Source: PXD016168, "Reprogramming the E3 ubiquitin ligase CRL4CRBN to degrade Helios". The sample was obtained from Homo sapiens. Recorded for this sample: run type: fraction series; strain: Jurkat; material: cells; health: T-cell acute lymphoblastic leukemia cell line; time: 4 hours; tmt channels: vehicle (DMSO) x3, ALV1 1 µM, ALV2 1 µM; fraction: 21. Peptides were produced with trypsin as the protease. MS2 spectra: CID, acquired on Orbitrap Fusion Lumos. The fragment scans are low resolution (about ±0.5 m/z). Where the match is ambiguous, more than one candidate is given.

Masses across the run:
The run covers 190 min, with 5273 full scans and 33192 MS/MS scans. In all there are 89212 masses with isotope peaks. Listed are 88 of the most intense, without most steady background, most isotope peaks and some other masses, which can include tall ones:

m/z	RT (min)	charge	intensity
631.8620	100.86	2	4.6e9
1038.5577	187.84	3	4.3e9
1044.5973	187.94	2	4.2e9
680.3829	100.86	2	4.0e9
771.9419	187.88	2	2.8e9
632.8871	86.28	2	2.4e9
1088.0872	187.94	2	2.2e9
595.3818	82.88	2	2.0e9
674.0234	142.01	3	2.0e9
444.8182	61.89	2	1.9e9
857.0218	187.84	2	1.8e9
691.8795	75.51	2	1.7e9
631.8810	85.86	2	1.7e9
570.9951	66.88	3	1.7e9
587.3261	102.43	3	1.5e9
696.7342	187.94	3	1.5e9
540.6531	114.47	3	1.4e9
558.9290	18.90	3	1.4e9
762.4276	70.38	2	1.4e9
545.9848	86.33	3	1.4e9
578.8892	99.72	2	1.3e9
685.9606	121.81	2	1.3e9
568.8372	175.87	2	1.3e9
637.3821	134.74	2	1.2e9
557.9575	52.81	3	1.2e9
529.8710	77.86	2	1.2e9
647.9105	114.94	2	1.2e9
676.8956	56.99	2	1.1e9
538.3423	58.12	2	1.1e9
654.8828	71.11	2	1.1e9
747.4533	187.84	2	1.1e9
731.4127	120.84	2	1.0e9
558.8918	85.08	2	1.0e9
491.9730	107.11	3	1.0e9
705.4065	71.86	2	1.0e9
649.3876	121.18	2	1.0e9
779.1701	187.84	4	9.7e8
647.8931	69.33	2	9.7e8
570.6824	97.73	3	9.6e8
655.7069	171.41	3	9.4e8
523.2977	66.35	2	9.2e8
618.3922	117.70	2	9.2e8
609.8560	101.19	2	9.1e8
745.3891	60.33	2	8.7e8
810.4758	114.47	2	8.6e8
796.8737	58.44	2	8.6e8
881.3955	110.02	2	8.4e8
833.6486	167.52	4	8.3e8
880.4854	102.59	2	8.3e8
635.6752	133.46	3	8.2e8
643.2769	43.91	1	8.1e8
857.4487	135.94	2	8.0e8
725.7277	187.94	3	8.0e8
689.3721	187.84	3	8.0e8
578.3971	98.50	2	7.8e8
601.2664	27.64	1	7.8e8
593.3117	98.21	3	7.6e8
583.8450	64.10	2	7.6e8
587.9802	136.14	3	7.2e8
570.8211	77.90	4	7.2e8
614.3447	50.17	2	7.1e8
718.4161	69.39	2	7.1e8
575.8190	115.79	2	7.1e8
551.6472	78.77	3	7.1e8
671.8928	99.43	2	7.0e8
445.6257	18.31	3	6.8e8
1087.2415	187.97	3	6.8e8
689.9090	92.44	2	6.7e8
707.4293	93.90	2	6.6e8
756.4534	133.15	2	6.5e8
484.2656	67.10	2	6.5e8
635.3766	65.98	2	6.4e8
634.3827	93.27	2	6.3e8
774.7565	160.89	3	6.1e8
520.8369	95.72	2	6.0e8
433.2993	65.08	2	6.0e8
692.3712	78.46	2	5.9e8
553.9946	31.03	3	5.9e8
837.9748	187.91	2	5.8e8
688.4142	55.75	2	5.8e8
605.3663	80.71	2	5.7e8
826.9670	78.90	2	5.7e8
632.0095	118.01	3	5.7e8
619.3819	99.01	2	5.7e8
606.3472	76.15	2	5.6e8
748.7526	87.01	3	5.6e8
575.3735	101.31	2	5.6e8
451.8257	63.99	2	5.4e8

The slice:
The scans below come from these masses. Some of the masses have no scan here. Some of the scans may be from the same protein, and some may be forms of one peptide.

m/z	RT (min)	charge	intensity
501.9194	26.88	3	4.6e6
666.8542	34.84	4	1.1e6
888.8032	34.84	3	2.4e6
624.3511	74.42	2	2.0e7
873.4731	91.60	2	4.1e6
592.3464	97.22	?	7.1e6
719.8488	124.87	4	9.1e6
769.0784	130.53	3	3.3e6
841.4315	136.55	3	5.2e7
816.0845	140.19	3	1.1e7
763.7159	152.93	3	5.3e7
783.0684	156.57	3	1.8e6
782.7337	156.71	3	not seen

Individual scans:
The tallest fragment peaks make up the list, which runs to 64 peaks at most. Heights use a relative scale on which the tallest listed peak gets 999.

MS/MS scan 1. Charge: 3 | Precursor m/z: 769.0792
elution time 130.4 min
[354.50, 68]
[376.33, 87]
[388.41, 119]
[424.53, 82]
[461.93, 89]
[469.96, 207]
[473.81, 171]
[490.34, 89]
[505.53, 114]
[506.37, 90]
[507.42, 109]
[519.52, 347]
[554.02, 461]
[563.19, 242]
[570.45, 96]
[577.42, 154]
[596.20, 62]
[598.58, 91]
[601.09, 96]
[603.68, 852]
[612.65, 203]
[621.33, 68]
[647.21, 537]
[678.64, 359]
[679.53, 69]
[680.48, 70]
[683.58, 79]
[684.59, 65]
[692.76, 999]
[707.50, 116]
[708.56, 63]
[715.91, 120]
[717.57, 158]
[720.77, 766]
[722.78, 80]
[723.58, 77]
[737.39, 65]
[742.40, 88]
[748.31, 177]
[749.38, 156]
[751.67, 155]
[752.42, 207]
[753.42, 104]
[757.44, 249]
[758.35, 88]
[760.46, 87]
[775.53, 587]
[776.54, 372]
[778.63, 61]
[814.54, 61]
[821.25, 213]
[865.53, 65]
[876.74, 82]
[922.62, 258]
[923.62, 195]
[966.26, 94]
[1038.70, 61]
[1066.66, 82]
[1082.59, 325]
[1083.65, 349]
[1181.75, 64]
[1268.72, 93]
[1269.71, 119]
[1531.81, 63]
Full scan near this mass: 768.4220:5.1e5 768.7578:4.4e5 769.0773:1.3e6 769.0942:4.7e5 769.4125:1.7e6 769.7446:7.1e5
Peptide: [+229.1629]-NILHAC[+57.0215]VSVC[+57.0215]FPTSNK[+229.1629]
ID confidence: secure
Competing matches: none
Explained peaks: b10^2 at 692.76, b9-H2O^2 at 603.68, y5 at 775.53, b8-H2O^2 at 554.02, y5 13C at 776.54, y4 at 678.64, b7^2 at 519.52, y7 at 1082.59, y6 at 922.62, b8^2 at 563.19, b6^2 at 469.96, b9^2 at 612.65, y6 13C at 923.62, y3 at 577.42, y5^2 at 388.41, b4 at 707.50, b3 at 570.45, y9 at 1268.72, y2 at 490.34, y6^2 at 461.93, y1 at 376.33, b5-H2O at 760.46, b10-H2O^2 at 683.58, b4^2 at 354.50, y8 at 1181.75, b4 13C at 708.56, b12^2 at 814.54, b5 at 778.63

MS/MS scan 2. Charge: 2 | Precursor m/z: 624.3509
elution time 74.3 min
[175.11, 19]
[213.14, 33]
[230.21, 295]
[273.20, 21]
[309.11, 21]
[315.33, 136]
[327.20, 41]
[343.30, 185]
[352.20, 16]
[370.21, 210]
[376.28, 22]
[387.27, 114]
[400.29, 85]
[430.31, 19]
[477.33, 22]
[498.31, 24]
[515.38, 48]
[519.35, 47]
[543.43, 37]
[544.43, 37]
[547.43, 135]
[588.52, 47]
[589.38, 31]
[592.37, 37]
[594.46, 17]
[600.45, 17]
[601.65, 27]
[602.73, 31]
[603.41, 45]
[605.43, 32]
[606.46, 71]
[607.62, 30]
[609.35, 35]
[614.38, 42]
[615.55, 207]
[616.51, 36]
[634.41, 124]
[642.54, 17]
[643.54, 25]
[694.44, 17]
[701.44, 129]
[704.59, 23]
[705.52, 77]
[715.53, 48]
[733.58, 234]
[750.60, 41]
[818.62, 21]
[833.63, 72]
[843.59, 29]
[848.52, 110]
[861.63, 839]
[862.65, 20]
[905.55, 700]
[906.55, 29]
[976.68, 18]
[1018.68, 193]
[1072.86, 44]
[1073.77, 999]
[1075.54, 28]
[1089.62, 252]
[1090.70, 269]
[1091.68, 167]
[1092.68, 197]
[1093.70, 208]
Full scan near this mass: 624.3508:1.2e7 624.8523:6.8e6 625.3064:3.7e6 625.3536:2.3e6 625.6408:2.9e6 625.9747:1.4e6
Peptide: [+229.1629]-IGFSVQPDR
ID confidence: secure
Competing matches: none
Explained peaks: b8 at 1073.77, b6 at 861.63, y8 at 905.55, b5 at 733.58, y3-NH3 at 370.21, parent-H2O^2 at 615.55, b1 at 343.30, a1 at 315.33, b3 at 547.43, y6 at 701.44, b4 at 634.41, y3 at 387.27, y7 at 848.52, b2 at 400.29, a5 at 705.52, a6 at 833.63, a4 at 606.46, y4 at 515.38, b5-H2O at 715.53, a3 at 519.35, y5 at 614.38, y8 13C at 906.55, b6-H2O at 843.59, y4-NH3 at 498.31, y2-NH3 at 273.20, b6 13C at 862.65, y1 at 175.11

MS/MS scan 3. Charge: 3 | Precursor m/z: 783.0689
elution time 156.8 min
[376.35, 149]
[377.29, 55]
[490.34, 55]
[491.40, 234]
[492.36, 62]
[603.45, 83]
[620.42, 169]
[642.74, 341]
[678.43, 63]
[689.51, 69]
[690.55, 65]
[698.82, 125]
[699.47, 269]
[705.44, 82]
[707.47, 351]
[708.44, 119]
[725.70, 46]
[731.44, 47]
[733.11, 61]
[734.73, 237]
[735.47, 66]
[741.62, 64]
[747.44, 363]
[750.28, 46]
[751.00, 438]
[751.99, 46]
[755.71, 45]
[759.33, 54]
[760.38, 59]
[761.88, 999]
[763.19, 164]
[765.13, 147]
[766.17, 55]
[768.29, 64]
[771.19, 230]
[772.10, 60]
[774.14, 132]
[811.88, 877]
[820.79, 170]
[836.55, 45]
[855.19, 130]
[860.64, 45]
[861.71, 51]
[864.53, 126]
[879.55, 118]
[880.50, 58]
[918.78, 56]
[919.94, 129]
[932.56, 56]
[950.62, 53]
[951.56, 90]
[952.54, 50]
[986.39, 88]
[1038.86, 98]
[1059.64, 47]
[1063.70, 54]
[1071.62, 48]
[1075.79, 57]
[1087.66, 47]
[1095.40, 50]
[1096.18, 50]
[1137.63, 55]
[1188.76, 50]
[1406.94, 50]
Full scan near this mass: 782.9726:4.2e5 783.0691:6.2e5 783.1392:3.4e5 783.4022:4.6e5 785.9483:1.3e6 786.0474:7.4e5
Peptide: [+229.1629]-SVDFSADGQ[+0.9840]FLATASEDK[+229.1629]
ID confidence: uncertain
Competing matches: [+229.1629]-SVDFSADGQFLATASEDK[+229.1629] picked at isotope +1, outside chance
Either deamidation, or the instrument picked a heavier isotope.
Explained peaks for the leading candidate: b14-H2O^2 at 811.88, b5-H2O or y12-H2O^2 at 747.44, y4 at 707.47, b10^2 at 642.74, b12^2 at 734.73, y2 at 491.40, b14^2 at 820.79, y3 at 620.42, y1 at 376.35, b16-H2O^2 at 919.94, b15^2 at 864.53, y11^2 at 698.82, y4 13C at 708.44, y6 at 879.55, b7 at 951.56, b17^2 at 986.39, y3-NH3 at 603.45, y4-H2O at 689.51, b4 at 678.43, y2 13C at 492.36, y6 13C at 880.50, y7-H2O at 932.56, b9 at 1137.63, y1 13C at 377.29, y8 at 1063.70, y7 at 950.62, b7 13C at 952.54, b6 at 836.55

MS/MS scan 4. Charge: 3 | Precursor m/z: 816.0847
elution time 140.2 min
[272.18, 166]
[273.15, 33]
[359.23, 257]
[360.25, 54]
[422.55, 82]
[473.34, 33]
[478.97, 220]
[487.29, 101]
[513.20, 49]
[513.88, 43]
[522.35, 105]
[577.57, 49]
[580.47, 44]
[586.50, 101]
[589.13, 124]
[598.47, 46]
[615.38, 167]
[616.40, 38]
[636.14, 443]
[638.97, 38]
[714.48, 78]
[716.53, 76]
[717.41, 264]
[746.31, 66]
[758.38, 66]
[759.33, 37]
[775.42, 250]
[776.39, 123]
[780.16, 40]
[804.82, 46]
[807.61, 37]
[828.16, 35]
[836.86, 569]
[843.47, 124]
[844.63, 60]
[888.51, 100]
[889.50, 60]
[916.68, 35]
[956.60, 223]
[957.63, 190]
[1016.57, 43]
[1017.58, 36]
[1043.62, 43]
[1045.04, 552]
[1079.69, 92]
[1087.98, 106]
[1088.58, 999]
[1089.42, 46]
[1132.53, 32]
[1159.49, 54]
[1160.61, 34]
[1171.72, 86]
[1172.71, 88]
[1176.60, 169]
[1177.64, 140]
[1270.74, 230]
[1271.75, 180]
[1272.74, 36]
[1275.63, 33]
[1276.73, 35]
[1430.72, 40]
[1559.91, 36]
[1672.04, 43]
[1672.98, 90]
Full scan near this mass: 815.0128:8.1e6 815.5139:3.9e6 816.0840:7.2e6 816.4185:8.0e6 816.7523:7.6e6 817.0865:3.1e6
Peptide: [+229.1629]-ATALQEISQVC[+57.0215]QLC[+57.0215]QQSPR
ID confidence: secure
Competing matches: none
Explained peaks: b13^2 at 836.86, b10^2 at 636.14, y3 at 359.23, y6 at 775.42, b10 at 1270.74, b7 at 956.60, b7^2 at 478.97, b10 13C at 1271.75, y9 at 1176.60, y5 at 615.38, y2 at 272.18, y9 13C at 1177.64, y9^2 at 589.13, b6 at 843.47, y6 13C at 776.39, b17^2 at 1087.98, b8^2 at 522.35, y4 at 487.29, b4 or b9^2 at 586.50, y7 at 888.51, b9 at 1171.72, b6^2 at 422.55, b5 at 714.48, y6-NH3 at 758.38, b6 13C at 844.63, y7 13C at 889.50, y9-NH3 at 1159.49, y3 13C at 360.25, b9-H2O^2 at 577.57, b8 at 1043.62, y8 at 1016.57, b13 at 1672.04, b12^2 at 780.16, b11 at 1430.72, y5 13C at 616.40, y6-NH3 13C at 759.33, b14^2 at 916.68, y9-NH3 13C at 1160.61, b3 at 473.34, y10 at 1275.63

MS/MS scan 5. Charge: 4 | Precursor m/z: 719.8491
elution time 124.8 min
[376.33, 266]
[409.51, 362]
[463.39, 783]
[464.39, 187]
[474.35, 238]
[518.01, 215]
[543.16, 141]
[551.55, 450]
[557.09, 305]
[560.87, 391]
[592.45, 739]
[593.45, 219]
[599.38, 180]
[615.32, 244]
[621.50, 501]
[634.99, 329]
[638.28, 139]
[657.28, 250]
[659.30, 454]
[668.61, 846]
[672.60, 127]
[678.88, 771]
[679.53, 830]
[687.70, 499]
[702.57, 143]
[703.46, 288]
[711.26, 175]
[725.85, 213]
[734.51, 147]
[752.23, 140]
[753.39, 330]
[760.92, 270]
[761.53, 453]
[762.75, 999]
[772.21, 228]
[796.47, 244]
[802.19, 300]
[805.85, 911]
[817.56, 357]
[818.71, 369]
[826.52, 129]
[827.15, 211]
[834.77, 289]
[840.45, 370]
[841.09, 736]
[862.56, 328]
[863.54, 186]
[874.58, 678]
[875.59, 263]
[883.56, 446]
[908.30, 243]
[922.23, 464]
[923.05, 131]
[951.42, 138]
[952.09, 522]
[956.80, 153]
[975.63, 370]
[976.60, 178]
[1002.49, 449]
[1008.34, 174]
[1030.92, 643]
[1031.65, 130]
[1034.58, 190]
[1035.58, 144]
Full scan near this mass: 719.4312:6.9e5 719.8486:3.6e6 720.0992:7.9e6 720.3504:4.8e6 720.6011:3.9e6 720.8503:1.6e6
Peptide: [+229.1629]-EDFLQLHEDWHYC[+57.0215]GPQESK[+229.1629]
ID confidence: secure
Competing matches: none
Explained peaks: y2 at 463.39, b9^2 at 678.88, y3 at 592.45, y6 at 874.58, b14^2 at 1030.92, b8^2 or b3 at 621.50, b14^3 at 687.70, b12^2 at 922.23, b6 at 975.63, b11^2 or y18^3 at 840.45, y11^2 at 818.71, y5^2 at 409.51, y5 at 817.56, y13^3 at 634.99, b5 at 862.56, b7^2 at 557.09, y4-NH3 at 703.46, y10^2 at 760.92, y1 at 376.33, y6 13C at 875.59, b2 at 474.35, b10^2 at 772.21, y3 13C at 593.45, y7^2 at 518.01, y7 at 1034.58, y2 13C at 464.39, b5 13C at 863.54, y8^2 at 599.38, b6 13C at 976.60, y14^2 at 1008.34, b4 at 734.51, y7 13C at 1035.58, y13^2 at 951.42

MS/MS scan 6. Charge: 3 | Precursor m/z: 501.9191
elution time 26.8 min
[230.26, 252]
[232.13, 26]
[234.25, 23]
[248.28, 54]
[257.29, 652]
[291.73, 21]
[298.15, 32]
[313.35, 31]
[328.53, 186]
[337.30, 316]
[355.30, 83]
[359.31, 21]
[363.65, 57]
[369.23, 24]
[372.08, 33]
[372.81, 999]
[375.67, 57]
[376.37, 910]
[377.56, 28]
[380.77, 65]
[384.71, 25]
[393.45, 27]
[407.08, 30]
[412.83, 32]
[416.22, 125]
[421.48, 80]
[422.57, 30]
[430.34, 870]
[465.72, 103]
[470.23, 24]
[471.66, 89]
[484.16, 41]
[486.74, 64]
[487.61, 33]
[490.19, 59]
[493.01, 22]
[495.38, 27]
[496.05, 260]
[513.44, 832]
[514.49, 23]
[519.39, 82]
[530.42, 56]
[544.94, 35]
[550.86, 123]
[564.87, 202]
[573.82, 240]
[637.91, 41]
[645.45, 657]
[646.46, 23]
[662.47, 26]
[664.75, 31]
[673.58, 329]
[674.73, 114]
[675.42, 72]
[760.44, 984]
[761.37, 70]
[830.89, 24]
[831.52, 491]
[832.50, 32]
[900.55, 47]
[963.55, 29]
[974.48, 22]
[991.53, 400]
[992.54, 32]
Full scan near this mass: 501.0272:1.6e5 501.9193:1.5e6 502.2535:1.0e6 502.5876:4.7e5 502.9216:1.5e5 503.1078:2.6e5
Peptide: [+229.1629]-WNDDAC[+57.0215]HK[+229.1629]
ID confidence: secure
Competing matches: none
Explained peaks: y4^2 at 372.81, b4 at 760.44, y1 at 376.37, y5^2 at 430.34, y2 at 513.44, b3 at 645.45, y2^2 at 257.29, b5 at 831.52, b6 at 991.53, y3 at 673.58, y3^2 at 337.30, parent-H2O^3 at 496.05, b7^2 at 564.87, b5^2 or b1 at 416.22, y3 13C at 674.73, y5-H2O^2 at 421.48, b4 13C at 761.37, b4^2 at 380.77, b2 at 530.42, y7^2 at 544.94, b5 13C at 832.50, b6 13C at 992.54, y1 13C at 377.56, y2-H2O at 495.38, b3 13C at 646.46, y2 13C at 514.49, y1-NH3 at 359.31

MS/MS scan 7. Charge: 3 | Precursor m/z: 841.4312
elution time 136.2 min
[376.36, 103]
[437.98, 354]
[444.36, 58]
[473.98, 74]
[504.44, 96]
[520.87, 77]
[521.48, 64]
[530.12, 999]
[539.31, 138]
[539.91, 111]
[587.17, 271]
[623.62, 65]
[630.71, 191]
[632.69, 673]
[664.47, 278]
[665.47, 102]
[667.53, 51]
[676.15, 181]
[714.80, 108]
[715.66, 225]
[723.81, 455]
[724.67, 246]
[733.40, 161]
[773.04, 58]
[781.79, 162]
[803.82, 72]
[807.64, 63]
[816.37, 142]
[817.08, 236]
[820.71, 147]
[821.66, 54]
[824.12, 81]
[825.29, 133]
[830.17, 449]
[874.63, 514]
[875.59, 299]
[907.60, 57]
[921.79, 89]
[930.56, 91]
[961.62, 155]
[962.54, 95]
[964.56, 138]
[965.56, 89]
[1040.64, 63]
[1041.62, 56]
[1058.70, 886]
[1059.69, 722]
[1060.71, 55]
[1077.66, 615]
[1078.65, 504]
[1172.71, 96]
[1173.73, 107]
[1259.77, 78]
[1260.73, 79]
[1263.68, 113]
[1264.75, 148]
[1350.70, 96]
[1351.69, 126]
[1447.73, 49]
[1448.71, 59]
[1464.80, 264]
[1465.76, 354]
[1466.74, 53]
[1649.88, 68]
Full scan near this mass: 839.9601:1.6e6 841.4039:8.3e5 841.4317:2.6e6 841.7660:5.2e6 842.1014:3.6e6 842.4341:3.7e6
Peptide: [+229.1629]-TIC[+57.0215]ESSGIWSNPSPIC[+57.0215]QK[+229.1629]
ID confidence: secure
Competing matches: none
Explained peaks: y7^2 at 530.12, y7 at 1058.70, y7 13C at 1059.69, b9^2 at 632.69, b8 at 1077.66, y5 at 874.63, b8 13C at 1078.65, y10^2 at 723.81, y5^2 at 437.98, y5 13C at 875.59, y3 at 664.47, y8^2 at 587.17, b11 at 1464.80, y9^2 at 630.71, b10^2 at 676.15, b12^2 at 781.79, b4 at 733.40, y6 at 961.62, b7 at 964.56, b13^2 at 825.29, b9 at 1263.68, y1 at 376.36, y3 13C at 665.47, y2 at 504.44, b10 at 1350.70, y8 at 1172.71, y6 13C at 962.54, b7 13C at 965.56, y9 at 1259.77, b9-H2O^2 at 623.62, b2 at 444.36, b6 at 907.60, b11-NH3 at 1447.73

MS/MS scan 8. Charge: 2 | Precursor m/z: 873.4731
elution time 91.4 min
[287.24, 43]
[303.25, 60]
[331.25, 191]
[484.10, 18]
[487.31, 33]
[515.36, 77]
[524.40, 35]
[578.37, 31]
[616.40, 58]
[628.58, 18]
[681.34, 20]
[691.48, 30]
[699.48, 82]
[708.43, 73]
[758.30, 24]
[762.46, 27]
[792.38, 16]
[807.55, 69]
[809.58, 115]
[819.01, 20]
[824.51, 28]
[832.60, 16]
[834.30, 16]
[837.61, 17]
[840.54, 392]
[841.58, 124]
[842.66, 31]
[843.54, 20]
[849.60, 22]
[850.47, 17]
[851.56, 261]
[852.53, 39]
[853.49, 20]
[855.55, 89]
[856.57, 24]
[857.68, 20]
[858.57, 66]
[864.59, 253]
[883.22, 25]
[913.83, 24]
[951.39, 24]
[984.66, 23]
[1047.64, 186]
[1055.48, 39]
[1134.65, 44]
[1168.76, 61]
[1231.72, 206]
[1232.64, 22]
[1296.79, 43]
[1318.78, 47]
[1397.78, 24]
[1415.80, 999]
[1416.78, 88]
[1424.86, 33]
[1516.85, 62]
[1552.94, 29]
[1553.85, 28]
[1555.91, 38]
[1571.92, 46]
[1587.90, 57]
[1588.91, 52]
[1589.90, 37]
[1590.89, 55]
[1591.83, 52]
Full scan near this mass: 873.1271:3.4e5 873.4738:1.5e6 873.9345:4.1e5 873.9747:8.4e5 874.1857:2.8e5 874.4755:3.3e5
Peptide: [+229.1629]-TPSPSPSTALQQFR
ID confidence: secure
Competing matches: none
Explained peaks: y13 at 1415.80, parent-H2O^2 at 864.59, y11 at 1231.72, b1 at 331.25, y9 at 1047.64, a7 at 855.55, y13 13C at 1416.78, b5 at 699.48, b3 at 515.36, y13^2 at 708.43, b10 at 1168.76, a1 at 303.25, y11^2 at 616.40, y12 at 1318.78, b13 at 1571.92, y10 at 1134.65, b11 at 1296.79, b9 at 1055.48, y9^2 at 524.40, b12 at 1424.86, a3 at 487.31, y4 at 578.37, y5 at 691.48, y6 at 762.46, y13-H2O at 1397.78, b8 at 984.66, y11 13C at 1232.64

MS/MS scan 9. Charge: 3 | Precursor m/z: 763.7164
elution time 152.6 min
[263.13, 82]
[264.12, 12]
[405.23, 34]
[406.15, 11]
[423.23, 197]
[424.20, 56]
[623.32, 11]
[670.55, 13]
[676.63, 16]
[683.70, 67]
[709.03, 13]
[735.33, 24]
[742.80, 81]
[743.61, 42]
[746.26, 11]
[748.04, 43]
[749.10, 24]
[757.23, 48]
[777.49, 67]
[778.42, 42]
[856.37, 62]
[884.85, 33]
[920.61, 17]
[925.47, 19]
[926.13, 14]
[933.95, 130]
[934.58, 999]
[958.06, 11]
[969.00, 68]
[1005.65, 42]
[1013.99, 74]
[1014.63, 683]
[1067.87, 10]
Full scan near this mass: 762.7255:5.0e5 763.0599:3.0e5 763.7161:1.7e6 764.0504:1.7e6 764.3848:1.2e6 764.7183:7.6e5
Peptide: [+229.1629]-HVVFTAETHNFPTGVC[+57.0215]PF
ID confidence: probable
Competing matches: none
Explained peaks: y3 at 423.23, b15^2 at 933.95, y2 at 263.13, b16^2 at 1013.99, b10^2 at 683.70, y7 at 777.49, b13^2 at 856.37, y3 13C at 424.20, b11^2 at 757.23, b11-H2O^2 at 748.04, y7 13C at 778.42, y3-H2O at 405.23, y3-H2O 13C at 406.15

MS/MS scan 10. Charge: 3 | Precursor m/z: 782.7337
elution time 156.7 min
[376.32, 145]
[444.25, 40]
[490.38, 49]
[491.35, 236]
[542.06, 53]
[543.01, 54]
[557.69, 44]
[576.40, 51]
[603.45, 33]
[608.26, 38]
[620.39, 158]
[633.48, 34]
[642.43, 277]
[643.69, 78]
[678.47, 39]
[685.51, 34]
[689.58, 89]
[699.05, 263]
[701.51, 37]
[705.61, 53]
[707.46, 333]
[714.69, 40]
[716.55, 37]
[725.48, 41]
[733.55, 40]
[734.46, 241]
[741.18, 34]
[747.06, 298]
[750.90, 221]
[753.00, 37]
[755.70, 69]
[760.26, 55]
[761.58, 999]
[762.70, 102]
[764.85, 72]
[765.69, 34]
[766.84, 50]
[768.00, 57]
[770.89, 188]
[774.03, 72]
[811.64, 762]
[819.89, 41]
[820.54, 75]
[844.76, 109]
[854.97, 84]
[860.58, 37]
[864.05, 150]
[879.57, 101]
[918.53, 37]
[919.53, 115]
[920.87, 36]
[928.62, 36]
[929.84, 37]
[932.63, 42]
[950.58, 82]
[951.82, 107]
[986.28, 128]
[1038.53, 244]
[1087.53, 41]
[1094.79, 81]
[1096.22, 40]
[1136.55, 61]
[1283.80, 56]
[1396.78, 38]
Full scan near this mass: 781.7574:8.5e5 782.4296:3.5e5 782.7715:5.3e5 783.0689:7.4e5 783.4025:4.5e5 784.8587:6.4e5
Peptide: [+229.1629]-SVDFSADGQFLATASEDK[+229.1629]
ID confidence: secure
Competing matches: none
Explained peaks: b14-H2O^2 at 811.64, y4 at 707.46, y12-H2O^2 at 747.06, b10^2 at 642.43, b11^2 at 699.05, b12^2 at 734.46, y2 at 491.35, y3 at 620.39, b15^2 at 864.05, y1 at 376.32, b17^2 at 986.28, b16-H2O^2 at 919.53, y6 at 879.57, y11-H2O^2 or y4-H2O at 689.58, b15-H2O^2 at 854.97, y7 at 950.58, b14^2 at 820.54, b9 at 1136.55, b10 at 1283.80, y7-H2O at 932.63, b12-H2O^2 at 725.48, b4 at 678.47, b11 at 1396.78, b16^2 at 928.62, b10-H2O^2 at 633.48, y3-NH3 at 603.45

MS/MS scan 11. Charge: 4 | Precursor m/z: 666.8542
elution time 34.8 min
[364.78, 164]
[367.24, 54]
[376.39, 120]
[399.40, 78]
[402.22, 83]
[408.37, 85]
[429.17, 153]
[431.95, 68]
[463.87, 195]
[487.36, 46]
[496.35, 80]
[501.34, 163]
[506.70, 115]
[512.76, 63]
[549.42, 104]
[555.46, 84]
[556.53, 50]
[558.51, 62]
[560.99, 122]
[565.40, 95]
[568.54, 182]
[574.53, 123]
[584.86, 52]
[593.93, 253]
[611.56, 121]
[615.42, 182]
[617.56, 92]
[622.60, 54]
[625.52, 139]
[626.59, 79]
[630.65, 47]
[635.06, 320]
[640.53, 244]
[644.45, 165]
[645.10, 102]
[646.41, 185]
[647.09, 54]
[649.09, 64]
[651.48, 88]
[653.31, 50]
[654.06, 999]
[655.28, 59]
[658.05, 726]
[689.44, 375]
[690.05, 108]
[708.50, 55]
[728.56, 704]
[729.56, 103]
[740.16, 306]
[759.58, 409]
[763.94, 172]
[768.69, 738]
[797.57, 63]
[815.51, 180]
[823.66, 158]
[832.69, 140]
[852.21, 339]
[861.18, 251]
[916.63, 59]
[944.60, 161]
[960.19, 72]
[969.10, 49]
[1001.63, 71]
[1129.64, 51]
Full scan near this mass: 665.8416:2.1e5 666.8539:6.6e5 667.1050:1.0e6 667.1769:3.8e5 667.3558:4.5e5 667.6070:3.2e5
Peptide: [+229.1629]-QEAGISEGQGTAGEEEEK[+229.1629]K[+229.1629]
ID confidence: secure
Competing matches: none
Explained peaks: y7^2 at 654.06, y10^2 at 768.69, b5 at 728.56, y8^2 at 689.44, y12-H2O^2 at 852.21, y9^2 at 740.16, b10^2 at 593.93, y12^2 at 861.18, b4 at 615.42, b6 at 815.51, b11^2 at 644.45, b7 at 944.60, y11-H2O^2 at 823.66, y11^2 at 832.69, y6^2 at 625.52, y12^3 at 574.53, y5^2 at 560.99, y1 at 376.39, b5 13C at 729.56, b9^2 at 565.40, y13^3 at 617.56, y4^2 at 496.35, y14-H2O^2 at 960.19, b8 at 1001.63, y3^2 at 431.95, b6-H2O at 797.57, b3 at 558.51, b13^2 at 708.50, b10-H2O^2 at 584.86, b9 at 1129.64, y14^2 at 969.10, b2 at 487.36

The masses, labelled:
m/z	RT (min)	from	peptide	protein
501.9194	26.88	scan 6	[+229.1629]-WNDDAC[+57.0215]HK[+229.1629]	SELL
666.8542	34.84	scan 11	[+229.1629]-QEAGISEGQGTAGEEEEK[+229.1629]K[+229.1629]	DENR
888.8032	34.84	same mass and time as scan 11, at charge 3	[+229.1629]-QEAGISEGQGTAGEEEEK[+229.1629]K[+229.1629]	DENR
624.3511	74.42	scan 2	[+229.1629]-IGFSVQPDR	UBR5
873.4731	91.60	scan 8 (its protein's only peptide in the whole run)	[+229.1629]-TPSPSPSTALQQFR	EXO1 (rests on one peptide)
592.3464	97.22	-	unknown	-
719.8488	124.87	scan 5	[+229.1629]-EDFLQLHEDWHYC[+57.0215]GPQESK[+229.1629]	POP1
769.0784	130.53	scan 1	[+229.1629]-NILHAC[+57.0215]VSVC[+57.0215]FPTSNK[+229.1629]	UBR5
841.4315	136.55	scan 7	[+229.1629]-TIC[+57.0215]ESSGIWSNPSPIC[+57.0215]QK[+229.1629]	SELL
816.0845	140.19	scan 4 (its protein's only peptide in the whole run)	[+229.1629]-ATALQEISQVC[+57.0215]QLC[+57.0215]QQSPR	MAU2 (rests on one peptide)
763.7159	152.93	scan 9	[+229.1629]-HVVFTAETHNFPTGVC[+57.0215]PF	PFAS
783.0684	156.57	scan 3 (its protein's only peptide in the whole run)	[+229.1629]-SVDFSADGQ[+0.9840]FLATASEDK[+229.1629] (uncertain)	POC1B (rests on one peptide)
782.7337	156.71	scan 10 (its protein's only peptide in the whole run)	[+229.1629]-SVDFSADGQFLATASEDK[+229.1629]	POC1B (rests on one peptide)

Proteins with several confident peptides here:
- Scans 1 and 2: 2 peptides of E3 ubiquitin-protein ligase UBR5 (UBR5, O95071). These scans cover residues 70-78 and 921-936 of its 2799 residues.
- Scans 6 and 7: 2 peptides of L-selectin (SELL, P14151). These scans cover residues 142-149 and 301-318 of its 372 residues.